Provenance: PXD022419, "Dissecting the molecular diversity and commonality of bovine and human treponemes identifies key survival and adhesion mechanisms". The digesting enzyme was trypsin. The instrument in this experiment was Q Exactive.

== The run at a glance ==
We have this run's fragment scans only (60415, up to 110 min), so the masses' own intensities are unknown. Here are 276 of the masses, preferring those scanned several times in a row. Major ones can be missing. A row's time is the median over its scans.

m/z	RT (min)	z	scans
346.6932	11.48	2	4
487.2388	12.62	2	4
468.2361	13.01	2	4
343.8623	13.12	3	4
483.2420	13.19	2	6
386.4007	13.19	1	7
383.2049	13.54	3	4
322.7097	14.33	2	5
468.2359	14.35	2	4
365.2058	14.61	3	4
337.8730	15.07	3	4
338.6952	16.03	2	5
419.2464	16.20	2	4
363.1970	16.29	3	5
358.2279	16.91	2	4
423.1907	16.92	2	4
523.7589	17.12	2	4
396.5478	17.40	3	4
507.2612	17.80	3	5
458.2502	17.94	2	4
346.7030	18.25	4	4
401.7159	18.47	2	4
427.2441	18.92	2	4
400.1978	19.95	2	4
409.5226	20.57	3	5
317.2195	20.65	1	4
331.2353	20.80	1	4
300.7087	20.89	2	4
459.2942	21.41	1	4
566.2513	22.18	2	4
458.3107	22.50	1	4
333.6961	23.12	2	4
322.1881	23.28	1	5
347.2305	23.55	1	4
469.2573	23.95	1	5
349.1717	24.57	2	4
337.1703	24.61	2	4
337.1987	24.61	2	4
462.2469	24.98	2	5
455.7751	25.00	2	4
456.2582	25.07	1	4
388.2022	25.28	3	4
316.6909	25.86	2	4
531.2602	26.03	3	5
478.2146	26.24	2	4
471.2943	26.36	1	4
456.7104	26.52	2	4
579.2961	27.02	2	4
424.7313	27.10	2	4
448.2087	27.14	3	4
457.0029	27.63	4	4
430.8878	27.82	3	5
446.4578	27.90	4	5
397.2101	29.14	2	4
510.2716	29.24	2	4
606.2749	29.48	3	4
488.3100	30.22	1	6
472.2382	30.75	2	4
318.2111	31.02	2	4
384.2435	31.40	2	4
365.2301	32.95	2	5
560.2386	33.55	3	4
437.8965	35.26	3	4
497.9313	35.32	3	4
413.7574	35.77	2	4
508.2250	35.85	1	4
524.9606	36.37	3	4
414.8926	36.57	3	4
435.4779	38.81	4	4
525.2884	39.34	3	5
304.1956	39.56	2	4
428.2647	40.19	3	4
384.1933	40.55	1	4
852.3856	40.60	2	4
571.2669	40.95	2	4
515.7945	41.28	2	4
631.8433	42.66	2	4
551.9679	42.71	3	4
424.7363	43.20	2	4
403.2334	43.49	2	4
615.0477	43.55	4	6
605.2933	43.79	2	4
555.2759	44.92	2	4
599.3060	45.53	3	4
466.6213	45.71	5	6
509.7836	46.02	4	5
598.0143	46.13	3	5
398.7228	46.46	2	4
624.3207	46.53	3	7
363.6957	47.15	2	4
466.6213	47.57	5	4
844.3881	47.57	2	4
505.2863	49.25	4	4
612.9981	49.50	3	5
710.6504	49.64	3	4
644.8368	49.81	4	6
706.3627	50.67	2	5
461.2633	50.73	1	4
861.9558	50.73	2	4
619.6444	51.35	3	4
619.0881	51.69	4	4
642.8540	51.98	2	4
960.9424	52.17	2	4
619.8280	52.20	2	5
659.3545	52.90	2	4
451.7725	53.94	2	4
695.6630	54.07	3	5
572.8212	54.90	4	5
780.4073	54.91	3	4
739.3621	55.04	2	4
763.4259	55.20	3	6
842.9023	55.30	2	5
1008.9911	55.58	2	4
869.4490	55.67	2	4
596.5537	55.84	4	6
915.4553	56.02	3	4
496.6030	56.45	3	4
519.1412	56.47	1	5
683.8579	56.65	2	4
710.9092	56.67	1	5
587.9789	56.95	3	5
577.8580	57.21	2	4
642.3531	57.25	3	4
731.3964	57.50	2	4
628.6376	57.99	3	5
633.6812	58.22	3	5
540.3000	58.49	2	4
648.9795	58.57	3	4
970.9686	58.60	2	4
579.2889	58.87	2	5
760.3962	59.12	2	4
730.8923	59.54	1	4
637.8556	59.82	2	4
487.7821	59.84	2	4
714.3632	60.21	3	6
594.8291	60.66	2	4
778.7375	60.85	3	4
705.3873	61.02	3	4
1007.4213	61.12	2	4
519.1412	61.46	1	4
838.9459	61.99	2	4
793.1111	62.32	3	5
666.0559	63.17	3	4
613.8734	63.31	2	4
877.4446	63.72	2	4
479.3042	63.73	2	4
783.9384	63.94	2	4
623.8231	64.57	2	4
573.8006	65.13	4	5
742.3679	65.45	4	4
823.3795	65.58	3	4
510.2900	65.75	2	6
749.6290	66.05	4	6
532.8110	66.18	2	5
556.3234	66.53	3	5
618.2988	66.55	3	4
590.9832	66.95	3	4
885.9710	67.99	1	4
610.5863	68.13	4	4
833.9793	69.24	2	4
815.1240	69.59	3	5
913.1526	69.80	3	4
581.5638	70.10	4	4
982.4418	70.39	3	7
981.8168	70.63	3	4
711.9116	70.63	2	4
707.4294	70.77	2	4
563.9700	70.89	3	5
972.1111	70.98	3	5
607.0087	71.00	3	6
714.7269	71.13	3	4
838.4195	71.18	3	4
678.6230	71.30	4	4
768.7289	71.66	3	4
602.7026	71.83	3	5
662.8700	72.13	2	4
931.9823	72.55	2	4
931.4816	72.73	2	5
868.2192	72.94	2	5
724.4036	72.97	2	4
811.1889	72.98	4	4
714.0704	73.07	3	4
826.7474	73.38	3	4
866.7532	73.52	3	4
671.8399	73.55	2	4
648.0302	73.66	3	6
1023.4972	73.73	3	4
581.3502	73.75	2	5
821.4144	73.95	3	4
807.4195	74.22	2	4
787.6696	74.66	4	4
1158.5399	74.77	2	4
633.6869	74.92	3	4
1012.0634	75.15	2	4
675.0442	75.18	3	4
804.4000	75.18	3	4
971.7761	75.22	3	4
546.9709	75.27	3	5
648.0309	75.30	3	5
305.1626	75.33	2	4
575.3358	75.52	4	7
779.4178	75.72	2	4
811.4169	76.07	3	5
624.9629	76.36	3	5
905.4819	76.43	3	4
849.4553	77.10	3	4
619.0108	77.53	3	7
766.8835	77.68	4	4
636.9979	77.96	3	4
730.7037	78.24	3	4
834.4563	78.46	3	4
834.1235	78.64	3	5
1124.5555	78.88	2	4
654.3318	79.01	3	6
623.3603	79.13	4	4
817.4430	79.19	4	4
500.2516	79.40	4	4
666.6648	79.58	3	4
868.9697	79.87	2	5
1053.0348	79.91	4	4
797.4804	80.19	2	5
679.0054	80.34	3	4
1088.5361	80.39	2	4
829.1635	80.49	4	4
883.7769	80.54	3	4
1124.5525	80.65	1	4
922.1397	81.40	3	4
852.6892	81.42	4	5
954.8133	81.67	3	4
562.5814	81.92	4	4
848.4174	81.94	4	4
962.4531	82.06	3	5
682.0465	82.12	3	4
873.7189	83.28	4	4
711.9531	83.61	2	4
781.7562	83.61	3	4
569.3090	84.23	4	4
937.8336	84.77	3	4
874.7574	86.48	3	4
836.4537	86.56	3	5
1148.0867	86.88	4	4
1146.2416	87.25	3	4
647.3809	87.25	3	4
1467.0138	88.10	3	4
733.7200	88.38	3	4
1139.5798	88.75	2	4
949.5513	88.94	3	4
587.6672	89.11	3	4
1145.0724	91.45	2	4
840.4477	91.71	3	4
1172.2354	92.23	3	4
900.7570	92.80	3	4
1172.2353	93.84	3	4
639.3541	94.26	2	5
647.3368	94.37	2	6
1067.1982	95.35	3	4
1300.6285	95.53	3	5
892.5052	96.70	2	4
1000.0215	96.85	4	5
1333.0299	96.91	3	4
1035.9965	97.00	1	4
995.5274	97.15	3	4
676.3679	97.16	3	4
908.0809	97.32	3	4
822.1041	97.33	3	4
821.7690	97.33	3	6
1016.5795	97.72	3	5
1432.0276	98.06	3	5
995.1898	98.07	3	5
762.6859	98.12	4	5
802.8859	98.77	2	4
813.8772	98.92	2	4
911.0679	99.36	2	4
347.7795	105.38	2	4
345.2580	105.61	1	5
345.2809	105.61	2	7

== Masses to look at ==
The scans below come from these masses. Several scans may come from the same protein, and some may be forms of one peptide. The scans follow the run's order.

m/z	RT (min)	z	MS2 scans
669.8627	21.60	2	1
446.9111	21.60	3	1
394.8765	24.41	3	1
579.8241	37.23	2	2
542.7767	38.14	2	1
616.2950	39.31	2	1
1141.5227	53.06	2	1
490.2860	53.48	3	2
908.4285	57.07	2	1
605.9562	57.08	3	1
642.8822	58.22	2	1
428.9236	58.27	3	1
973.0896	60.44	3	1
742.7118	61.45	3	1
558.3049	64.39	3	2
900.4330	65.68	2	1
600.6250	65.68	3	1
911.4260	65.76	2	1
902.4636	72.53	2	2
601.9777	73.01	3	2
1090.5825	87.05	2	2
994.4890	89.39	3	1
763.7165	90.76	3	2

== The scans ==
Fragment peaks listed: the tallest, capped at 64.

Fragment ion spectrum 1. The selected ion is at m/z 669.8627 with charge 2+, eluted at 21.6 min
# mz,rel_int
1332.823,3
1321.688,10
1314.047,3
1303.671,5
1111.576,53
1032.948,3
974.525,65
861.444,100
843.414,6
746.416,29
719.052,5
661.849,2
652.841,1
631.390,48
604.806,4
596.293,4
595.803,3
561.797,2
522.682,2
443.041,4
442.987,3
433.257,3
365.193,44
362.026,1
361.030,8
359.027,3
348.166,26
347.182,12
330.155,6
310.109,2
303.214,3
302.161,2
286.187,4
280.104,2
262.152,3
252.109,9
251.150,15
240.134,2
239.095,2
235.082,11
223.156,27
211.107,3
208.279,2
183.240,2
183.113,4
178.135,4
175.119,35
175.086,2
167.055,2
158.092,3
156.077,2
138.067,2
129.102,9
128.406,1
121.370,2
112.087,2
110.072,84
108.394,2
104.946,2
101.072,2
Peak assignments: y1 = 175.119, y2 = 303.214, y5 = 631.390, y6 = 746.416, y7 = 861.444, y8 = 974.525, b3 = 365.193, y1-NH3 = 158.092, y2-NH3 = 286.187, y10-NH3²⁺ = 604.806, b2-NH3 = 211.107, b3-H2O = 347.182, b3-NH3 = 348.166, int(HI-CO) = 223.156, int(HI) = 251.150, int(NH) = 252.109, Imm-Q = 101.072, Imm-H = 110.072, Imm-R-NH3 = 112.087
Peptide call: LNHIDDSIQKR - confident
From: DegT/DnrJ/EryC1/StrS family aminotransferase (FUT82_08610, A0AAE6IU98, Treponema phagedenis)

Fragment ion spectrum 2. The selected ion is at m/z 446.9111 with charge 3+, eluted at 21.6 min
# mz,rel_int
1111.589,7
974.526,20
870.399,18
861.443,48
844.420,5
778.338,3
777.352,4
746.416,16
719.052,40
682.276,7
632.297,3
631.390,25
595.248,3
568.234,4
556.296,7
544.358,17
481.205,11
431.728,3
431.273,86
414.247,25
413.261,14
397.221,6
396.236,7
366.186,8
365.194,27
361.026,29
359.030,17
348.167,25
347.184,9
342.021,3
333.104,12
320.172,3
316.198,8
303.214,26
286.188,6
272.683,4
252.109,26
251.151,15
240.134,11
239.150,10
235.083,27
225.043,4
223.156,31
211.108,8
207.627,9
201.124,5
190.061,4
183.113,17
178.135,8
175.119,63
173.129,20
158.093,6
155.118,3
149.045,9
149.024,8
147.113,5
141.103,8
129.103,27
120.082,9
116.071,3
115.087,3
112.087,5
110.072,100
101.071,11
The same neutral mass as scan 1, in a different charge state and at about the same time. Recurring here: scan 1's b3, y1, y2, y5, y6, y7 and y8.
Peak assignments: y1 = 175.119, y2 = 303.214, y3 = 431.273, y4 = 544.358, y4²⁺ = 272.683, y5 = 631.390, y5²⁺ = 316.198, y6 = 746.416, y7 = 861.443, y8 = 974.526, y9 = 1111.589, y9²⁺ = 556.296, b3 = 365.194, y1-NH3 = 158.093, y2-NH3 = 286.188, y3-H2O = 413.261, y3-NH3 = 414.247, y3-NH3²⁺ = 207.627, y7-NH3 = 844.420, b2-NH3 = 211.108, b3-H2O = 347.184, b3-NH3 = 348.167, b7-H2O = 777.352, b7-NH3 = 778.338, int(SI-CO) = 173.129, int(SI-H2O) = 183.113, int(SI) = 201.124, int(HI-CO) = 223.156, int(HI) = 251.151, int(NH) = 252.109, int(HIDD) = 481.205, Imm-Q = 101.071, Imm-H = 110.072, Imm-R-NH3 = 112.087
Peptide call: LNHIDDSIQKR - confident
From: DegT/DnrJ/EryC1/StrS family aminotransferase (FUT82_08610, A0AAE6IU98, Treponema phagedenis)

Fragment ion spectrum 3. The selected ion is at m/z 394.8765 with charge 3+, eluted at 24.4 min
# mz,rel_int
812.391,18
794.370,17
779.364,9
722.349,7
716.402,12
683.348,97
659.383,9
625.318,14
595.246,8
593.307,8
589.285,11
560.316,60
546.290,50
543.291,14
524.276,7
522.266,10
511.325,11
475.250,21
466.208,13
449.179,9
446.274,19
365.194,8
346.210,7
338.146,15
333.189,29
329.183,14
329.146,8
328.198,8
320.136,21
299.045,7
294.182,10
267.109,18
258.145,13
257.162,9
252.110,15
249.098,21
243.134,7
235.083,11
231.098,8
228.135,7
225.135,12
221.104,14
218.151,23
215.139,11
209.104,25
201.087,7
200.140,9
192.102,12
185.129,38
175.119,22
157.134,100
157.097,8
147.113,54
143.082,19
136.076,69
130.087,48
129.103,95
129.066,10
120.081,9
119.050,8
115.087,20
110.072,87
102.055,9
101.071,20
Peak assignments: y1 = 147.113, b2 = 228.135, b3 = 365.194, b5 = 593.307, y1-H2O = 129.103, y1-NH3 = 130.087, y2-H2O = 257.162, y2-NH3 = 258.145, a2 = 200.140, Imm-Q = 101.071, Imm-H = 110.072
Peptide call: LNHIDDSIQK - probable
From: DegT/DnrJ/EryC1/StrS family aminotransferase (FUT82_08610, A0AAE6IU98, Treponema phagedenis)
Likely co-fragmented peptide: LAALEHAEQAK, 3+, precursor 394.22. Ions: b2 = 185.129, y2 = 218.151, y3 = 346.210, y4 = 475.250, y5 = 546.290, y6 = 683.348, y7 = 812.391

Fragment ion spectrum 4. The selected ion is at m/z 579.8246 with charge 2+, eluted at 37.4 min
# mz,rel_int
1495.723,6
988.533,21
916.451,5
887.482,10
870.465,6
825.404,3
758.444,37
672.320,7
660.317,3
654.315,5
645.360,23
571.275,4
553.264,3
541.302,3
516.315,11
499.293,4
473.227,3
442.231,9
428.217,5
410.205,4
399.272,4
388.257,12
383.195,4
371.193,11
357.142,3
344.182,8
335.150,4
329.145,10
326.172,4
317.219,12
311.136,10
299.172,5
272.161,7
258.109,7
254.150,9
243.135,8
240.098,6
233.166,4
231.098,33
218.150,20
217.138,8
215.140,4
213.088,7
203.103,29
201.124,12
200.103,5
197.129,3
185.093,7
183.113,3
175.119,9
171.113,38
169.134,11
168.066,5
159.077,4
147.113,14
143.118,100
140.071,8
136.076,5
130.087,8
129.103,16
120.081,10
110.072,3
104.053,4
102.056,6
Peak assignments: y1 = 147.113, y2 = 218.150, y3 = 317.219, y4 = 388.257, y5 = 516.315, y6 = 645.360, y7 = 758.444, y8 = 887.482, y9 = 988.533, b2 = 171.113, b3 = 272.161, y1-H2O = 129.103, y1-NH3 = 130.087, y2-NH3 = 201.124, y5-NH3 = 499.293, y8-NH3 = 870.465, b3-H2O = 254.150, b4-H2O = 383.195, b8-NH3 = 825.404, a2 = 143.118, int(QA) = 200.103, int(TE-CO) = 203.103, int(TE-H2O) = 213.088, int(EL-CO) = 215.140, int(TE) = 231.098, int(EQ-H2O) = 240.098, int(EL) = 243.135, int(EQ) = 258.109, int(QAV) = 299.172, int(EQA-H2O) = 311.136, int(TEL-H2O) = 326.172, int(EQA) = 329.145, int(TEL) = 344.182, int(LEQ) = 371.193, int(EQAV) = 428.217, int(LEQA) = 442.231, int(TELE) = 473.227, Imm-E = 102.056
Peptide call: AVTELEQAVAK - confident
From: DegT/DnrJ/EryC1/StrS family aminotransferase (FUT82_08610, A0AAE6IU98, Treponema phagedenis)

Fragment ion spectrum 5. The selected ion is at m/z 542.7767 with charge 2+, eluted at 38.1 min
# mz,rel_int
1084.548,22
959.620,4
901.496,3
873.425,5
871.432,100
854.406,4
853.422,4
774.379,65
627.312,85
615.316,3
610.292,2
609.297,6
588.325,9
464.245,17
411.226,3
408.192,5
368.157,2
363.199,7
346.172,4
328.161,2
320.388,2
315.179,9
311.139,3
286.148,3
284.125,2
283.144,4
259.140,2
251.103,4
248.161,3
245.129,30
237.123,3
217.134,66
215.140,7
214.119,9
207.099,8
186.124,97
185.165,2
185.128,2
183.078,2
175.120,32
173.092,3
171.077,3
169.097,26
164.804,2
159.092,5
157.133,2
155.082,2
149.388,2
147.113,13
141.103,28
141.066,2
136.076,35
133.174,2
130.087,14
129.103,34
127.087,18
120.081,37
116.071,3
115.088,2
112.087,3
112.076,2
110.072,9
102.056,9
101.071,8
Peak assignments: y1 = 175.120, y3 = 363.199, y4 = 464.245, y5 = 627.312, y6 = 774.379, y7 = 871.432, b2 = 214.119, y2-NH3 = 259.140, y3-NH3 = 346.172, y5-H2O = 609.297, y7-H2O = 853.422, y7-NH3 = 854.406, a2 = 186.124, precursor = 1084.548, int(PF-CO) = 217.134, int(PF) = 245.129, int(FY-CO) = 283.144, int(FY) = 311.139, int(PFY) = 408.192, Imm-R-NH3 = 112.087, Imm-F = 120.081, Imm-Y = 136.076
Peptide call: NVPFYTSTR - confident
From: DegT/DnrJ/EryC1/StrS family aminotransferase (FUT82_08610, A0AAE6IU98, Treponema phagedenis)

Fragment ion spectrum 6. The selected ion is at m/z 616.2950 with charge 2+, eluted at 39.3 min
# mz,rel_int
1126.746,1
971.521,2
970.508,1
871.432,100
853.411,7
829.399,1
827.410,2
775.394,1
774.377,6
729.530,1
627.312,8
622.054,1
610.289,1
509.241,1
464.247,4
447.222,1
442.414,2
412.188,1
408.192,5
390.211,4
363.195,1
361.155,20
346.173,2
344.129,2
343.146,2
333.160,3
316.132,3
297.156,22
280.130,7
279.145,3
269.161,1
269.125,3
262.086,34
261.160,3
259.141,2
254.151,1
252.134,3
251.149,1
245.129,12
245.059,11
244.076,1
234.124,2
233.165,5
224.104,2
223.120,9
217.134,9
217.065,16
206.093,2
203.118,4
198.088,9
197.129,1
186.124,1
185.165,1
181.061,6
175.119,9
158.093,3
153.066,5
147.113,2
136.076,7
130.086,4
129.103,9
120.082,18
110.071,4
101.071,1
Compared with scan 5, this peptide measures about 147.04 Da heavier. The peaks in common include scan 5's y1, y3, y4, y5, y6 and y7. Moved by the same mass: scan 5's b2 to 361.155 (b3 here).
Peak assignments: y1 = 175.119, y3 = 363.195, y4 = 464.247, y5 = 627.312, y6 = 774.377, y7 = 871.432, y8 = 970.508, b2 = 262.086, b3 = 361.155, y1-NH3 = 158.093, y2-NH3 = 259.141, y3-NH3 = 346.173, y4-NH3 = 447.222, y5-NH3 = 610.289, b2-CH4SO = 198.088, b2-H2O = 244.076, b2-NH3 = 245.059, b3-CH4SO = 297.156, b3-H2O = 343.146, b3-NH3 = 344.129, a3 = 333.160, int(VP) = 197.129, int(PF-CO) = 217.134, int(PF) = 245.129, int(PFY) = 408.192, int(FYT) = 412.188, int(PFYT) = 509.241, Imm-F = 120.082, Imm-Y = 136.076
Peptide call: M(+15.99)NVPFYTSTR - confident
From: DegT/DnrJ/EryC1/StrS family aminotransferase (FUT82_08610, A0AAE6IU98, Treponema phagedenis)

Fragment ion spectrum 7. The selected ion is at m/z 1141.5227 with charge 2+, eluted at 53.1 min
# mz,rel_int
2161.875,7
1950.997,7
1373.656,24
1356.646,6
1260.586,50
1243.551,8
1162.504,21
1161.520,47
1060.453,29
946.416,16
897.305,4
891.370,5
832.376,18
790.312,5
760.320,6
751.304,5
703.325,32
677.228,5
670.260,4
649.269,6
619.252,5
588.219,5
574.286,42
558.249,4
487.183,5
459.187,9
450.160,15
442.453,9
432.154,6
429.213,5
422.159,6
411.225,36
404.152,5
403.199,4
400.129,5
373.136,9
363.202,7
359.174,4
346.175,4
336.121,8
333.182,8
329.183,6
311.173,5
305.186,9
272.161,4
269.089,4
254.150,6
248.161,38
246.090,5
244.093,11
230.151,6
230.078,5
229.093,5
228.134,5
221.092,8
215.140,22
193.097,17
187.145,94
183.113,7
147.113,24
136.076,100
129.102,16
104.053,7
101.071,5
Peak assignments: y1 = 147.113, y2 = 248.161, y3 = 411.225, y4 = 574.286, y5 = 703.325, y6 = 832.376, y7 = 946.416, y8 = 1060.453, y9 = 1161.520, y10 = 1260.586, y11 = 1373.656, b2 = 215.140, b3 = 272.161, b4 = 329.183, y1-H2O = 129.102, y2-H2O = 230.151, y10-NH3 = 1243.551, y11-NH3 = 1356.646, b3-H2O = 254.150, b4-H2O = 311.173, b9-H2O = 760.320, b10-H2O = 891.370, a2 = 187.145, int(GY-CO) = 193.097, int(GY) = 221.092, int(LGG) = 228.134, int(NN) = 229.093, int(GDG) = 230.078, int(NE) = 244.093, int(GGM) = 246.090, int(YGD) = 336.121, int(GGMI) = 359.174, int(NEE) = 373.136, int(EEY) = 422.159, int(VTNN) = 429.213, int(TNNE) = 459.187, int(NNEE) = 487.183, Imm-M = 104.053, Imm-Y = 136.076
Peptide call: TLGGYGDGGMIVTNNEEYYTK - confident
From: DegT/DnrJ/EryC1/StrS family aminotransferase (FUT82_08610, A0AAE6IU98, Treponema phagedenis)

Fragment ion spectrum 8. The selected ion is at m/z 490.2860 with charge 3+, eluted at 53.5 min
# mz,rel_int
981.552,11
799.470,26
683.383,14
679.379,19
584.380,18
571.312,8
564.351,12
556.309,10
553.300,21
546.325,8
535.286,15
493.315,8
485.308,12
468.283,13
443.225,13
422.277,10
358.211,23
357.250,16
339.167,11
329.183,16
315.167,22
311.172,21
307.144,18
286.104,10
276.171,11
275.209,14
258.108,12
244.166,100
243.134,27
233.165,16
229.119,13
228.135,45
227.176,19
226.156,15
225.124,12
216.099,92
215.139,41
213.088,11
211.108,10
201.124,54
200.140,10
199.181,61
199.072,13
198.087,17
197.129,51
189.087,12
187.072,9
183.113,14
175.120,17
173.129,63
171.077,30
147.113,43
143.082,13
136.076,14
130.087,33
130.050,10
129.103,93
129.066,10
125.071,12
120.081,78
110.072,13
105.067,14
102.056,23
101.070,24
Peak assignments: y1 = 147.113, y2 = 244.166, y3 = 357.250, y4 = 485.308, y5 = 584.380, y7 = 799.470, b2 = 243.134, b5 = 571.312, y1-H2O = 129.103, y1-NH3 = 130.087, y2-H2O = 226.156, y4-NH3 = 468.283, b2-H2O = 225.124, b5-H2O = 553.300, a1 = 102.056, a2 = 215.139, int(LNT-H2O) = 311.172, int(NTV) = 315.167, int(LNT) = 329.183, int(SQVQ) = 443.225, Imm-Q = 101.070
Peptide call: ELLNTVSQVQLPK - confident
From: DegT/DnrJ/EryC1/StrS family aminotransferase (FUT82_08610, A0AAE6IU98, Treponema phagedenis)

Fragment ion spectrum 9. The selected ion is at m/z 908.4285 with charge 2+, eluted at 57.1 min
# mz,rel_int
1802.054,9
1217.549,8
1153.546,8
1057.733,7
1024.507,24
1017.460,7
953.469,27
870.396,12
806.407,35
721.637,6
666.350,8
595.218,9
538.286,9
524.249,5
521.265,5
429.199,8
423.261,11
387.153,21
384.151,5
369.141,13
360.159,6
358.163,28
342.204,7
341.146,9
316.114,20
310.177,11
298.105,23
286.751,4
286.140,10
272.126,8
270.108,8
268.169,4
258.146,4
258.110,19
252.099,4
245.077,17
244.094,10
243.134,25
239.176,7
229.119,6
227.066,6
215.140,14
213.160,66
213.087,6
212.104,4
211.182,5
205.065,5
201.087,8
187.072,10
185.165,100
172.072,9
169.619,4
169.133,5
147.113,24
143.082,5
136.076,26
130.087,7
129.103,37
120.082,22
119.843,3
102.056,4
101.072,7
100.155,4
Peak assignments: y1 = 147.113, y2 = 310.177, y3 = 423.261, y4 = 538.286, y5 = 666.350, y7 = 870.396, y8 = 1017.460, y10 = 1217.549, b2 = 213.160, b3 = 342.204, y1-H2O = 129.103, y1-NH3 = 130.087, y4-NH3 = 521.265, y7-CH4SO = 806.407, y8-CH4SO = 953.469, y9-CH4SO = 1024.507, a2 = 185.165, int(DAA) = 258.110, int(AAE) = 272.126, int(EDA-H2O) = 298.105, int(EDA) = 316.114, int(LED) = 358.163, int(EDAA) = 387.153, int(LEDA) = 429.199, Imm-Q = 101.072, Imm-E = 102.056, Imm-F = 120.082, Imm-Y = 136.076
Peptide call: VLEDAAEAFGM(+15.99)QDLYK - confident
From: DegT/DnrJ/EryC1/StrS family aminotransferase (FUT82_08610, A0AAE6IU98, Treponema phagedenis)

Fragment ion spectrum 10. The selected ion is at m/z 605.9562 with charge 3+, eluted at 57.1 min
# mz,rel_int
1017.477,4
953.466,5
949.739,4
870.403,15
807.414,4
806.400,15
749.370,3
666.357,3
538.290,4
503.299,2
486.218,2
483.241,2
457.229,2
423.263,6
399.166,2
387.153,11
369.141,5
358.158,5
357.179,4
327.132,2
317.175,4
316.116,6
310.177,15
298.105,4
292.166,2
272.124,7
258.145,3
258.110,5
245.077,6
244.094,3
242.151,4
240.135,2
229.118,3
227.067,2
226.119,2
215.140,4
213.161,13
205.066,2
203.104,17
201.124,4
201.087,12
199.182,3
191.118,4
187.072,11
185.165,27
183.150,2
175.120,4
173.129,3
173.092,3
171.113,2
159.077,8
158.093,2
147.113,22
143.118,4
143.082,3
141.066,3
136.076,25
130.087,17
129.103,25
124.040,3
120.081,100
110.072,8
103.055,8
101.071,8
Same neutral mass as scan 9, in a different charge state and at about the same time. Recurring here: that scan's b2, y1, y2, y3, y4, y5, y7 and y8.
Peak assignments: y1 = 147.113, y2 = 310.177, y3 = 423.263, y4 = 538.290, y5 = 666.357, y7 = 870.403, y8 = 1017.477, b2 = 213.161, b4 = 457.229, y1-H2O = 129.103, y1-NH3 = 130.087, y2-H2O = 292.166, a2 = 185.165, int(AA) = 143.082, int(DA-CO) = 159.077, int(AE-CO) = 173.092, int(DA) = 187.072, int(AE) = 201.087, int(DL-CO) = 201.124, int(GM(+15.99)) = 205.066, int(ED-H2O) = 227.067, int(DL) = 229.118, int(QD) = 244.094, int(ED) = 245.077, int(DAA) = 258.110, int(AAE) = 272.124, int(EDA-H2O) = 298.105, int(EDA) = 316.116, int(QDL) = 357.179, int(EDAA) = 387.153, Imm-Q = 101.071, Imm-F = 120.081, Imm-Y = 136.076
Peptide call: VLEDAAEAFGM(+15.99)QDLYK - confident
From: DegT/DnrJ/EryC1/StrS family aminotransferase (FUT82_08610, A0AAE6IU98, Treponema phagedenis)

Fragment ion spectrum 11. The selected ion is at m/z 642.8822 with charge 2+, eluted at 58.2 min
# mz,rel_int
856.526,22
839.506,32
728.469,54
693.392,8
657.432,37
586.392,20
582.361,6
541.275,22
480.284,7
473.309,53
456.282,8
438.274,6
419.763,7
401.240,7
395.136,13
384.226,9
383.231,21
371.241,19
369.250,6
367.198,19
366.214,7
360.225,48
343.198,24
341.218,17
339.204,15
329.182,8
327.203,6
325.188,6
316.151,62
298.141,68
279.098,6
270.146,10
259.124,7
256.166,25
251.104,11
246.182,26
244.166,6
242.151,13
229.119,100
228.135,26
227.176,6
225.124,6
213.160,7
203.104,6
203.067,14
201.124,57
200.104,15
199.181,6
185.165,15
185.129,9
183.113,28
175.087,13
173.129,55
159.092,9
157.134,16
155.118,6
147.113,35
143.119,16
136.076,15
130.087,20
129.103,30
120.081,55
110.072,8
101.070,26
Peak assignments: y1 = 147.113, y2 = 246.182, y3 = 360.225, y4 = 473.309, y5 = 586.392, y6 = 657.432, y7 = 728.469, y8 = 856.526, b2 = 229.119, b3 = 316.151, y1-H2O = 129.103, y1-NH3 = 130.087, y3-NH3 = 343.198, y4-NH3 = 456.282, y8-NH3 = 839.506, b3-H2O = 298.141, a2 = 201.124, int(AI-CO) = 157.134, int(AI) = 185.129, int(IL-CO) = 199.181, int(QA) = 200.104, int(DS) = 203.067, int(IL) = 227.176, int(LN) = 228.135, int(LQ) = 242.151, int(AAI) = 256.166, int(LNV) = 327.203, int(SLQ) = 329.182, int(ILN) = 341.218, int(AAIL) = 369.250, int(LQAA) = 384.226, Imm-Q = 101.070
Peptide call: LDSLQAAILNVK - confident
From: DegT/DnrJ/EryC1/StrS family aminotransferase (FUT82_08610, A0AAE6IU98, Treponema phagedenis)

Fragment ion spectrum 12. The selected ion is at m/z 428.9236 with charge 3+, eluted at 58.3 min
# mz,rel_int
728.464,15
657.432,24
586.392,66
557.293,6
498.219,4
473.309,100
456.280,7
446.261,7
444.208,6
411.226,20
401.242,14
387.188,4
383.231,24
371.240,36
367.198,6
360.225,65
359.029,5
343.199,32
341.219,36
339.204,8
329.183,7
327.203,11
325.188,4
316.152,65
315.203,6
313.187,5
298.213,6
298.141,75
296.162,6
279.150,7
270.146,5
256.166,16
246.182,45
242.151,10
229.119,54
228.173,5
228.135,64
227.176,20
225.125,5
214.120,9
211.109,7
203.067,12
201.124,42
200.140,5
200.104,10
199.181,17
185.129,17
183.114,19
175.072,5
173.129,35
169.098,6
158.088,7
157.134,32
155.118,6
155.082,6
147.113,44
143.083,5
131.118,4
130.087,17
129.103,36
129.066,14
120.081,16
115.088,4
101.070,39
The same neutral mass as scan 11, in a different charge state and at about the same time. Shared peaks include that scan's b3, y1, y2, y3, y4, y5, y6 and y7.
Peak assignments: y1 = 147.113, y2 = 246.182, y3 = 360.225, y4 = 473.309, y5 = 586.392, y6 = 657.432, y7 = 728.464, b2 = 229.119, b3 = 316.152, b5 = 557.293, y1-H2O = 129.103, y1-NH3 = 130.087, y2-H2O = 228.173, y3-NH3 = 343.199, y4-NH3 = 456.280, b2-H2O = 211.109, b3-H2O = 298.141, b4-H2O = 411.226, a2 = 201.124, int(AA-CO) = 115.088, int(AA) = 143.083, int(AI-CO) = 157.134, int(DS-CO) = 175.072, int(AI) = 185.129, int(IL-CO) = 199.181, int(QA) = 200.104, int(LN-CO) = 200.140, int(DS) = 203.067, int(NV) = 214.120, int(IL) = 227.176, int(LN) = 228.135, int(LQ) = 242.151, int(AAI) = 256.166, int(AIL) = 298.213, int(LQA) = 313.187, int(LNV) = 327.203, int(SLQ) = 329.183, int(ILN) = 341.219, int(DSLQ) = 444.208, Imm-Q = 101.070
Peptide call: LDSLQAAILNVK - confident
From: DegT/DnrJ/EryC1/StrS family aminotransferase (FUT82_08610, A0AAE6IU98, Treponema phagedenis)

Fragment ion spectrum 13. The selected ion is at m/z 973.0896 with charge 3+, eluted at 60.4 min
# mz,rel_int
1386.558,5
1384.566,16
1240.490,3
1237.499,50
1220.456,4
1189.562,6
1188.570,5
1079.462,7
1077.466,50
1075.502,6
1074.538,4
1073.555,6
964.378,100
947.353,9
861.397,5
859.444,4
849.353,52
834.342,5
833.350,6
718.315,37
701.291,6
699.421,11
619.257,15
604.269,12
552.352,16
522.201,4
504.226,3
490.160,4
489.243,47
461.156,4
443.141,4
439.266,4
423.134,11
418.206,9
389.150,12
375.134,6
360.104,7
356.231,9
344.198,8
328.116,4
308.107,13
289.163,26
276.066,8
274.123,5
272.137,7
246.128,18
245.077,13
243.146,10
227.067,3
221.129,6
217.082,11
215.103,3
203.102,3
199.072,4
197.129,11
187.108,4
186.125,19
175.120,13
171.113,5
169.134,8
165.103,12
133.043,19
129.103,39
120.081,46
Peak assignments: y1 = 175.120, y2 = 289.163, y3 = 418.206, y4 = 489.243, y5 = 604.269, y6 = 718.315, y7 = 849.353, y8 = 964.378, y9 = 1077.466, y10 = 1237.499, y10²⁺ = 619.257, y11 = 1384.566, b2 = 171.113, b4 = 356.231, b6 = 552.352, b7 = 699.421, b8 = 859.444, b10 = 1073.555, b11 = 1188.570, y2-NH3 = 272.137, y6-NH3 = 701.291, y8-NH3 = 947.353, int(PV-CO) = 169.134, int(GK) = 186.125, int(DV-CO) = 187.108, int(PV) = 197.129, int(DT-H2O) = 199.072, int(DV) = 215.103, int(DT) = 217.082, int(DE-H2O) = 227.067, int(GGK) = 243.146, int(DE) = 245.077, int(C(+57.02)I-CO) = 246.128, int(C(+57.02)I) = 274.123, int(C(+57.02)D) = 276.066, int(FC(+57.02)) = 308.107, int(PVF) = 344.198, int(DED) = 360.104, int(C(+57.02)DV) = 375.134, int(C(+57.02)ID) = 389.150, int(FC(+57.02)D) = 423.134, int(DEDT) = 461.156, int(C(+57.02)DVD) = 490.160, int(PVFC(+57.02)) = 504.226, int(VFC(+57.02)D) = 522.201, Imm-F = 120.081, Imm-C(cam) = 133.043, b11 iso1 = 1189.562
Peptide call: LGGKPVFC(+57.02)DVDEDTFC(+57.02)IDMNDAENR - confident
From: DegT/DnrJ/EryC1/StrS family aminotransferase (FUT82_08610, A0AAE6IU98, Treponema phagedenis)

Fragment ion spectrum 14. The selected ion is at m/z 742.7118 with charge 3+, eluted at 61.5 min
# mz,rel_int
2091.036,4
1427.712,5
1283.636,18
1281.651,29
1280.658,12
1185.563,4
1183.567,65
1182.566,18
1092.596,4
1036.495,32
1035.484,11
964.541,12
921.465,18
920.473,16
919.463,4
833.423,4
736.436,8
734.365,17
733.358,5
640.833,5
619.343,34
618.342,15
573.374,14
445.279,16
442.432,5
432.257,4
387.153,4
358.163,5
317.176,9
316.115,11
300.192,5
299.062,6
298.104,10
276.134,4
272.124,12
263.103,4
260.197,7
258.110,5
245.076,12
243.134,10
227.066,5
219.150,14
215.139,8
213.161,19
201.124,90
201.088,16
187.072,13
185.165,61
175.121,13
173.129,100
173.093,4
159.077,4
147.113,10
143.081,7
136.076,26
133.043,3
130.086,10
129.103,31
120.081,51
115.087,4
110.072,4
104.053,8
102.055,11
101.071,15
Compared with scan 10, the neutral mass is about 410.27 Da heavier. The peaks in common include scan 10's b2 and y1. Moved by the same mass: scan 10's y7 to 1280.658 (y11 here), y8 to 1427.712 (y12 here).
Peak assignments: y1 = 147.113, y2 = 260.197, y4 = 445.279, y5 = 573.374, y6 = 736.436, y8 = 964.541, y9 = 1092.596, y11 = 1280.658, y11²⁺ = 640.833, y12 = 1427.712, b2 = 213.161, y1-H2O = 129.103, y1-NH3 = 130.086, a2 = 185.165, int(DAA) = 258.110, int(AAE) = 272.124, int(AFG) = 276.134, int(EDA-H2O) = 298.104, int(EDA) = 316.115, int(LED) = 358.163, int(EDAA) = 387.153, Imm-Q = 101.071, Imm-E = 102.055, Imm-M = 104.053, Imm-F = 120.081, Imm-Y = 136.076
Peptide call: VLEDAAEAFGMQDLYKGQLK - confident
From: DegT/DnrJ/EryC1/StrS family aminotransferase (FUT82_08610, A0AAE6IU98, Treponema phagedenis)

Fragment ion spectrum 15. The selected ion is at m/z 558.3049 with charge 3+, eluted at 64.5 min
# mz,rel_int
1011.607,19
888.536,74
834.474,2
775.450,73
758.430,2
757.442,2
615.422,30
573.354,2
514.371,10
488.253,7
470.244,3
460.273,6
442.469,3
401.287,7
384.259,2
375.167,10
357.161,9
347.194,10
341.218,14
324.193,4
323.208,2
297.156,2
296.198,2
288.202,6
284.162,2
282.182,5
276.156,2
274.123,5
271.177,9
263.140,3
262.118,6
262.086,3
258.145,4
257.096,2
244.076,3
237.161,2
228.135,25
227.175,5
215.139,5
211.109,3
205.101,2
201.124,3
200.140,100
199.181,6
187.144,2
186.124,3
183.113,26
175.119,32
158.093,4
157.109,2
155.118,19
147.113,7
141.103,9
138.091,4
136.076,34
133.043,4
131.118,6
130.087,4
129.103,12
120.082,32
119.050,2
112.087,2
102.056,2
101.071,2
Peak assignments: y1 = 147.113, y2 = 276.156, y3 = 347.194, y4 = 460.273, y5 = 573.354, y7 = 834.474, b2 = 186.124, y1-H2O = 129.103, y1-NH3 = 130.087, y2-H2O = 258.145, b3-H2O = 297.156, Imm-E = 102.056, Imm-F = 120.082, Imm-Y = 136.076
Peptide call: GKEVYYVFNLLAEK - likely or GKEVYYVFNILAEK - unlikely
From: DegT/DnrJ/EryC1/StrS family aminotransferase (FUT82_08610, A0AAE6IU98, Treponema phagedenis)
Likely co-fragmented peptide: NLLC(+57.02)TLILR, 2+, precursor 558.34. Ions: y1 = 175.119, b2 = 228.135, y2 = 288.202, b3 = 341.218, y3 = 401.287, y4 = 514.371, y5 = 615.422, y6 = 775.450, y7 = 888.536

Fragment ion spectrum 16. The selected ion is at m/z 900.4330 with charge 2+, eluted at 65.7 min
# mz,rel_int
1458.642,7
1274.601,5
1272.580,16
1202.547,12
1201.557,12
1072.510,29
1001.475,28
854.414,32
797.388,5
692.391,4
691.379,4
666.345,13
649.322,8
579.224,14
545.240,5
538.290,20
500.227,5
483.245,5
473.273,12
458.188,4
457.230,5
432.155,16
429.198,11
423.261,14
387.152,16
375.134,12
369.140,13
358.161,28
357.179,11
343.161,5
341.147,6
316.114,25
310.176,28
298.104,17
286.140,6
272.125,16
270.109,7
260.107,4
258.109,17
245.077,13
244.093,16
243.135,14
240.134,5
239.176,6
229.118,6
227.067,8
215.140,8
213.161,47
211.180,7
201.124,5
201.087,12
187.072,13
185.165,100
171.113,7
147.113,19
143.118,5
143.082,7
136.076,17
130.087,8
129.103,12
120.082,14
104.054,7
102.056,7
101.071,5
Against scan 9, the neutral mass is about 15.99 Da lighter. Recurring here: scan 9's b2, y1, y2, y3, y4 and y5. Shifted by that mass: that scan's y7 to 854.414, y8 to 1001.475, y10 to 1201.557.
Peak assignments: y1 = 147.113, y2 = 310.176, y3 = 423.261, y4 = 538.290, y5 = 666.345, y6 = 797.388, y7 = 854.414, y8 = 1001.475, y9 = 1072.510, y10 = 1201.557, y11 = 1272.580, y13 = 1458.642, b2 = 213.161, b4 = 457.230, y1-H2O = 129.103, y1-NH3 = 130.087, y5-NH3 = 649.322, a2 = 185.165, int(AA) = 143.082, int(DA) = 187.072, int(AE) = 201.087, int(DL-CO) = 201.124, int(LE-CO) = 215.140, int(ED-H2O) = 227.067, int(DL) = 229.118, int(LE) = 243.135, int(QD) = 244.093, int(ED) = 245.077, int(DAA) = 258.109, int(MQ) = 260.107, int(AAE) = 272.125, int(EDA-H2O) = 298.104, int(EDA) = 316.114, int(AAEA) = 343.161, int(QDL) = 357.179, int(LED) = 358.161, int(MQD) = 375.134, int(EDAA) = 387.152, int(LEDA) = 429.198, int(GMQD) = 432.155, Imm-Q = 101.071, Imm-E = 102.056, Imm-M = 104.054, Imm-F = 120.082, Imm-Y = 136.076
Peptide call: VLEDAAEAFGMQDLYK - confident
From: DegT/DnrJ/EryC1/StrS family aminotransferase (FUT82_08610, A0AAE6IU98, Treponema phagedenis)

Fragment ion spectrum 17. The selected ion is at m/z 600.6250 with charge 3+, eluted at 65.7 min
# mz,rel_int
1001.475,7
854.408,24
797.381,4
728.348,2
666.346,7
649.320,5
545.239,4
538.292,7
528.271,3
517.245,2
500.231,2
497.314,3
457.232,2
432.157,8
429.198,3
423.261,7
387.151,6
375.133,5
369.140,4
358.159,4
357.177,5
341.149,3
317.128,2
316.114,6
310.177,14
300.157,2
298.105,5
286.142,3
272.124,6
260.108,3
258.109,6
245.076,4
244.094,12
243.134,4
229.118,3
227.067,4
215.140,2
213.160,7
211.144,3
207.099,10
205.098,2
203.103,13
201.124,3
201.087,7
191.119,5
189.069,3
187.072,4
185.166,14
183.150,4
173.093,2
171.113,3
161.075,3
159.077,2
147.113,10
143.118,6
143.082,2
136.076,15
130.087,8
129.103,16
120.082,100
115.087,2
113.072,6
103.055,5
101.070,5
Same neutral mass as scan 16, at another charge and at about the same time. Recurring here: scan 16's y1, y2, y3, y4, y5, y6, y7 and y8.
Peak assignments: y1 = 147.113, y2 = 310.177, y3 = 423.261, y4 = 538.292, y5 = 666.346, y6 = 797.381, y7 = 854.408, y8 = 1001.475, b2 = 213.160, b4 = 457.232, b5 = 528.271, b7 = 728.348, y1-H2O = 129.103, y1-NH3 = 130.087, y5-NH3 = 649.320, a2 = 185.166, int(AA-CO) = 115.087, int(AA) = 143.082, int(DA-CO) = 159.077, int(GM-CO) = 161.075, int(AE-CO) = 173.093, int(DA) = 187.072, int(GM) = 189.069, int(AE) = 201.087, int(DL-CO) = 201.124, int(FG) = 205.098, int(LE-CO) = 215.140, int(ED-H2O) = 227.067, int(DL) = 229.118, int(LE) = 243.134, int(QD) = 244.094, int(ED) = 245.076, int(DAA) = 258.109, int(MQ) = 260.108, int(AAE) = 272.124, int(EDA-H2O) = 298.105, int(EDA) = 316.114, int(GMQ) = 317.128, int(QDL) = 357.177, int(LED) = 358.159, int(MQD) = 375.133, int(EDAA) = 387.151, int(LEDA) = 429.198, int(GMQD) = 432.157, Imm-Q = 101.070, Imm-F = 120.082, Imm-Y = 136.076
Peptide call: VLEDAAEAFGMQDLYK - confident
From: DegT/DnrJ/EryC1/StrS family aminotransferase (FUT82_08610, A0AAE6IU98, Treponema phagedenis)

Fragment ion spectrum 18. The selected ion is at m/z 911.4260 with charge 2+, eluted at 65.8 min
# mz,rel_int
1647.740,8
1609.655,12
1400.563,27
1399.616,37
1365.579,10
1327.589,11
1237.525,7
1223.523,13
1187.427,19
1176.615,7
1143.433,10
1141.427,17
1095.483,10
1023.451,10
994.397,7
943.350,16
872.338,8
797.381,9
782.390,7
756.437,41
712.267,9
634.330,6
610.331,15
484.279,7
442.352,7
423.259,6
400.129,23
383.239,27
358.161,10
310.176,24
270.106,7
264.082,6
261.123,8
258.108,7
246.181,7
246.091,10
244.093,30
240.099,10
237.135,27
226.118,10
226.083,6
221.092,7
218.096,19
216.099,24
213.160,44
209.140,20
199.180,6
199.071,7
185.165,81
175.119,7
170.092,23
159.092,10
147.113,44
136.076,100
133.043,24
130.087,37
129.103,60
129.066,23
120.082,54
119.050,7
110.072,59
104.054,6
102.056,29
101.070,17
Peak assignments: y1 = 147.113, y2 = 310.176, y3 = 423.259, y8 = 1023.451, y10 = 1223.523, y14 = 1609.655, b2 = 213.160, y1-H2O = 129.103, y1-NH3 = 130.087, a2 = 185.165, int(DAA) = 258.108, int(LED) = 358.161, Imm-Q = 101.070, Imm-E = 102.056, Imm-M = 104.054, Imm-F = 120.082, Imm-Y = 136.076
Peptide call: VLEDAAEAFGMQDLYK and a sodium ion in place of a proton (+21.982 Da), position not fixed by the fragments - possible
From: DegT/DnrJ/EryC1/StrS family aminotransferase (FUT82_08610, A0AAE6IU98, Treponema phagedenis), if the peptide is right

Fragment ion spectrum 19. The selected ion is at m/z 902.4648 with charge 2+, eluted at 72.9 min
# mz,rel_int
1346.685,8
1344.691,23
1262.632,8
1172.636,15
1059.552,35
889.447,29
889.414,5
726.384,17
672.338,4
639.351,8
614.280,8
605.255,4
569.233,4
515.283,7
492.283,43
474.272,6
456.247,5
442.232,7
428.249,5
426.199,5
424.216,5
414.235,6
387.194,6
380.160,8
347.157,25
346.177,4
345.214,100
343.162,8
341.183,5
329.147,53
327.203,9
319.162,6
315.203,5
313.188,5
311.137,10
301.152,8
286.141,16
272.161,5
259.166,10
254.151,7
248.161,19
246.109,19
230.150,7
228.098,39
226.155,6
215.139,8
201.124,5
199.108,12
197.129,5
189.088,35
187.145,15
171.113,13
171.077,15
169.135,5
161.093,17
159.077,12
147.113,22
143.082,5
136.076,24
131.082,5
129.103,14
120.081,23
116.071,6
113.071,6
Peak assignments: y1 = 147.113, y2 = 248.161, y3 = 345.214, y4 = 492.283, y5 = 639.351, y6 = 726.384, y7 = 889.447, y9 = 1059.552, y10 = 1172.636, y12 = 1344.691, b2 = 189.088, b3 = 246.109, b4 = 347.157, y1-H2O = 129.103, y2-H2O = 230.150, y3-H2O = 327.203, y4-H2O = 474.272, b2-H2O = 171.077, b3-H2O = 228.098, b4-H2O = 329.147, b5-H2O = 442.232, b7-H2O = 614.280, a2 = 161.093, a4 = 319.162, int(GT-CO) = 131.082, int(GT) = 159.077, int(IG) = 171.113, int(TI-CO) = 187.145, int(TI-H2O) = 197.129, int(PT) = 199.108, int(TI) = 215.139, int(GTI-H2O) = 254.151, int(GTI) = 272.161, int(IGD) = 286.141, int(GDIG) = 343.162, int(FPT) = 346.177, Imm-F = 120.081, Imm-Y = 136.076
Peptide call: TSGTIGDIGIYSFFPTK - confident
From: DegT/DnrJ/EryC1/StrS family aminotransferase (FUT82_08610, A0AAE6IU98, Treponema phagedenis)

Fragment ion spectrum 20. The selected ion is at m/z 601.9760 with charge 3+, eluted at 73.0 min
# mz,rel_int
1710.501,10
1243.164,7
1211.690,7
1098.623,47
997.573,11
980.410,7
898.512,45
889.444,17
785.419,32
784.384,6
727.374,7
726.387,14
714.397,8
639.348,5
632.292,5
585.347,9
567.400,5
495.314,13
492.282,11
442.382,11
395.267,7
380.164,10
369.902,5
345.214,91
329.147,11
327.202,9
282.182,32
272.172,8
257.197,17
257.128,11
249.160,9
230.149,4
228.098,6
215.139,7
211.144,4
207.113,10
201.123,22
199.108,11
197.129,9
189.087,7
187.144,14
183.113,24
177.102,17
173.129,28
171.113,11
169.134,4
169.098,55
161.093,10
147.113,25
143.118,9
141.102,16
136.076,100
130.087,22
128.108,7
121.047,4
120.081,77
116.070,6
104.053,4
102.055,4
The same neutral mass as scan 19, at another charge and at about the same time. Shared peaks include scan 19's b2, y1, y3, y4, y5, y6 and y7.
Peak assignments: y1 = 147.113, y3 = 345.214, y4 = 492.282, y5 = 639.348, y6 = 726.387, y7 = 889.444, b2 = 189.087, b7 = 632.292, y1-NH3 = 130.087, y2-H2O = 230.149, y2-NH3²⁺ = 116.070, y3-H2O = 327.202, b3-H2O = 228.098, b4-H2O = 329.147, b9-H2O = 784.384, a2 = 161.093, int(IG-CO) = 143.118, int(IG) = 171.113, int(TI-CO) = 187.144, int(TI-H2O) = 197.129, int(PT) = 199.108, int(TI) = 215.139, Imm-F = 120.081, Imm-Y = 136.076
Peptide call: TSGTIGDIGIYSFFPTK - probable
From: DegT/DnrJ/EryC1/StrS family aminotransferase (FUT82_08610, A0AAE6IU98, Treponema phagedenis)
Likely co-fragmented peptide: VTLPALITVLAEANKPR, 3+, precursor 602.70. Ions: b2 = 201.123, y2 = 272.172, y5 = 585.347, y8 = 898.512, y9 = 997.573, y10 = 1098.623

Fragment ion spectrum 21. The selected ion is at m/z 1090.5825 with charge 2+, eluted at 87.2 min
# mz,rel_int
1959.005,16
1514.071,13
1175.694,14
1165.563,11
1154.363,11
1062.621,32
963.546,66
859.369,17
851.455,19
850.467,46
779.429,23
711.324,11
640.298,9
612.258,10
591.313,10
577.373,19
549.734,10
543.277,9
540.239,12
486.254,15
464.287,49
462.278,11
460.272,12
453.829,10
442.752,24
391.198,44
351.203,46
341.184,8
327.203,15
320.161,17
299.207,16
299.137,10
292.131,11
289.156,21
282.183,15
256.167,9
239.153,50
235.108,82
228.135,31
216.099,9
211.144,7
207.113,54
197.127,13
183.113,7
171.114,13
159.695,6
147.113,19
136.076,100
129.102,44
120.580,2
Peak assignments: y1 = 147.113, y3 = 351.203, y4 = 464.287, y5 = 577.373, y7 = 779.429, y8 = 850.467, y9 = 963.546, y10 = 1062.621, y11 = 1175.694, b2 = 235.108, b4 = 391.198, y1-H2O = 129.102, a2 = 207.113, int(AV) = 171.114, int(AVG) = 228.135, int(VGV) = 256.167, int(AVGV) = 327.203, Imm-Y = 136.076
Peptide call: YAVGVANGSDALVIASDILGFK - confident
From: DegT/DnrJ/EryC1/StrS family aminotransferase (FUT82_08610, A0AAE6IU98, Treponema phagedenis)

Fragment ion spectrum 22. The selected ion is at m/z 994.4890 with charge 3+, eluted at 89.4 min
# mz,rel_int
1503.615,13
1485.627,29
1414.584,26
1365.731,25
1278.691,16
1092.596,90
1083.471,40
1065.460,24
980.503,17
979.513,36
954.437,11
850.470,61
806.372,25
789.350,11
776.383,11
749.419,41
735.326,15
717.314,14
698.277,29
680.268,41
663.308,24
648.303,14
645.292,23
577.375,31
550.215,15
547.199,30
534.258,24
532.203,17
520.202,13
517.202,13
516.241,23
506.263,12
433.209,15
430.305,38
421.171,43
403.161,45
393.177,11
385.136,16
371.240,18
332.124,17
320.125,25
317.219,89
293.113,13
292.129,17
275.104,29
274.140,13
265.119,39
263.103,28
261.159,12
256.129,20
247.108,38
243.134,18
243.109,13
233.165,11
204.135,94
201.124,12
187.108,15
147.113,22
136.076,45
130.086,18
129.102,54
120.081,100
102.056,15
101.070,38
Peak assignments: y1 = 147.113, y2 = 204.135, y3 = 317.219, y4 = 430.305, y5 = 577.375, y7 = 749.419, y8 = 850.470, y9 = 979.513, y10 = 1092.596, y12 = 1278.691, y13 = 1365.731, b2 = 293.113, b3 = 421.171, b5 = 698.277, b7 = 954.437, b8 = 1083.471, b12 = 1503.615, y1-H2O = 129.102, y1-NH3 = 130.086, y2-NH3 = 187.108, b2-H2O = 275.104, b3-H2O = 403.161, b4-H2O = 517.202, b5-H2O = 680.268, b8-H2O = 1065.460, b11-H2O = 1414.584, b12-H2O = 1485.627, a1 = 102.056, a2 = 265.119, a3 = 393.177, int(IS) = 201.124, int(FI-CO) = 233.165, int(QN) = 243.109, int(LE) = 243.134, int(SSV-H2O) = 256.129, int(FI) = 261.159, int(FD) = 263.103, int(SSV) = 274.140, int(YQ) = 292.129, int(GDF) = 320.125, int(GDFI) = 433.209, int(QEFD) = 520.202, Imm-Q = 101.070, Imm-F = 120.081, Imm-Y = 136.076
Peptide call: EYQNYKQEFDSAISSVLETGDFILGK - confident
From: DegT/DnrJ/EryC1/StrS family aminotransferase (FUT82_08610, A0AAE6IU98, Treponema phagedenis)

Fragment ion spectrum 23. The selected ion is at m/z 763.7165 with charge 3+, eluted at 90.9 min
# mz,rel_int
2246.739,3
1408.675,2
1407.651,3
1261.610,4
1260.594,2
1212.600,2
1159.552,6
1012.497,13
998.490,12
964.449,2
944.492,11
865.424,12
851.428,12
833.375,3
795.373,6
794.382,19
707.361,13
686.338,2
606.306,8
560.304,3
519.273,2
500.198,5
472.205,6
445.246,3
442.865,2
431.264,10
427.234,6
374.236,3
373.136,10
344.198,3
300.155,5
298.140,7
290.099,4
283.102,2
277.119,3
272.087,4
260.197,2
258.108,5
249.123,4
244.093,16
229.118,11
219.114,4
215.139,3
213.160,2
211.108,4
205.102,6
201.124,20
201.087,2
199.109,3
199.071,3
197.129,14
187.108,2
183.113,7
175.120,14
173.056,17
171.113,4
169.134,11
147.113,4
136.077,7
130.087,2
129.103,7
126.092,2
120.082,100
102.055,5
Peak assignments: y1 = 175.120, y4 = 519.273, y5 = 606.306, y6 = 707.361, y7 = 794.382, y8 = 865.424, y9 = 1012.497, y10 = 1159.552, y11 = 1260.594, b2 = 173.056, b3 = 244.093, b4 = 373.136, b5 = 472.205, b7 = 686.338, int(PV-CO) = 169.134, int(TP-CO) = 171.113, int(PV) = 197.129, int(TP) = 199.109, int(AE) = 201.087, int(EV-CO) = 201.124, int(EV-H2O) = 211.108, int(VL) = 213.160, int(LT) = 215.139, int(FA) = 219.114, int(EV) = 229.118, int(FT) = 249.123, int(GAE) = 258.108, int(AEV) = 300.155, int(PVF) = 344.198, int(TPVF) = 445.246, Imm-E = 102.055, Imm-F = 120.082
Peptide call: DGAEVLTPVFTFFASTSC(+57.02)IAR - confident
From: DegT/DnrJ/EryC1/StrS family aminotransferase (FUT82_08610, A0AAE6IU98, Treponema phagedenis)

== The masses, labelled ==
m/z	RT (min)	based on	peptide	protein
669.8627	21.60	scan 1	LNHIDDSIQKR	DegT/DnrJ/EryC1/StrS family aminotransferase (A0AAE6IU98)
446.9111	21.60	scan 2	LNHIDDSIQKR	DegT/DnrJ/EryC1/StrS family aminotransferase (A0AAE6IU98)
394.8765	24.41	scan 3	LNHIDDSIQK	DegT/DnrJ/EryC1/StrS family aminotransferase (A0AAE6IU98)
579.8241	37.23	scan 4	AVTELEQAVAK	DegT/DnrJ/EryC1/StrS family aminotransferase (A0AAE6IU98)
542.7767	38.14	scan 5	NVPFYTSTR	DegT/DnrJ/EryC1/StrS family aminotransferase (A0AAE6IU98)
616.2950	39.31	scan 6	M(+15.99)NVPFYTSTR	DegT/DnrJ/EryC1/StrS family aminotransferase (A0AAE6IU98)
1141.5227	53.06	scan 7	TLGGYGDGGMIVTNNEEYYTK	DegT/DnrJ/EryC1/StrS family aminotransferase (A0AAE6IU98)
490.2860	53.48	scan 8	ELLNTVSQVQLPK	DegT/DnrJ/EryC1/StrS family aminotransferase (A0AAE6IU98)
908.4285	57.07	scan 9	VLEDAAEAFGM(+15.99)QDLYK	DegT/DnrJ/EryC1/StrS family aminotransferase (A0AAE6IU98)
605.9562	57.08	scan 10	VLEDAAEAFGM(+15.99)QDLYK	DegT/DnrJ/EryC1/StrS family aminotransferase (A0AAE6IU98)
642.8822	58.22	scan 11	LDSLQAAILNVK	DegT/DnrJ/EryC1/StrS family aminotransferase (A0AAE6IU98)
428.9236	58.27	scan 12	LDSLQAAILNVK	DegT/DnrJ/EryC1/StrS family aminotransferase (A0AAE6IU98)
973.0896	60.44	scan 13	LGGKPVFC(+57.02)DVDEDTFC(+57.02)IDMNDAENR	DegT/DnrJ/EryC1/StrS family aminotransferase (A0AAE6IU98)
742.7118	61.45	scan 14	VLEDAAEAFGMQDLYKGQLK	DegT/DnrJ/EryC1/StrS family aminotransferase (A0AAE6IU98)
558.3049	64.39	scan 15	GKEVYYVFNLLAEK (I or L uncertain)	DegT/DnrJ/EryC1/StrS family aminotransferase (A0AAE6IU98)
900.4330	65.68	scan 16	VLEDAAEAFGMQDLYK	DegT/DnrJ/EryC1/StrS family aminotransferase (A0AAE6IU98)
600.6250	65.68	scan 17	VLEDAAEAFGMQDLYK	DegT/DnrJ/EryC1/StrS family aminotransferase (A0AAE6IU98)
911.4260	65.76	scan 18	VLEDAAEAFGMQDLYK + a sodium ion in place of a proton (+21.982 Da) (site open) (only a guess)	DegT/DnrJ/EryC1/StrS family aminotransferase (A0AAE6IU98), if the peptide is right
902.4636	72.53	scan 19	TSGTIGDIGIYSFFPTK	DegT/DnrJ/EryC1/StrS family aminotransferase (A0AAE6IU98)
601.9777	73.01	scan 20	TSGTIGDIGIYSFFPTK	DegT/DnrJ/EryC1/StrS family aminotransferase (A0AAE6IU98)
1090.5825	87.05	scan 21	YAVGVANGSDALVIASDILGFK	DegT/DnrJ/EryC1/StrS family aminotransferase (A0AAE6IU98)
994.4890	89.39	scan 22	EYQNYKQEFDSAISSVLETGDFILGK	DegT/DnrJ/EryC1/StrS family aminotransferase (A0AAE6IU98)
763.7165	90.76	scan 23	DGAEVLTPVFTFFASTSC(+57.02)IAR	DegT/DnrJ/EryC1/StrS family aminotransferase (A0AAE6IU98)

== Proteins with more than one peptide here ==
- Scans 1, 2, 3, 4, 5, 6, 7, 8, 9, 10, 11, 12, 13, 14, 15, 16, 17, 19, 20, 21, 22 and 23: 16 peptides of DegT/DnrJ/EryC1/StrS family aminotransferase (FUT82_08610, A0AAE6IU98, Treponema phagedenis). These scans cover residues 1-47, 53-120, 154-211, 235-257, 266-278 and 283-296 of its 372 residues. Scan 18 may belong here too.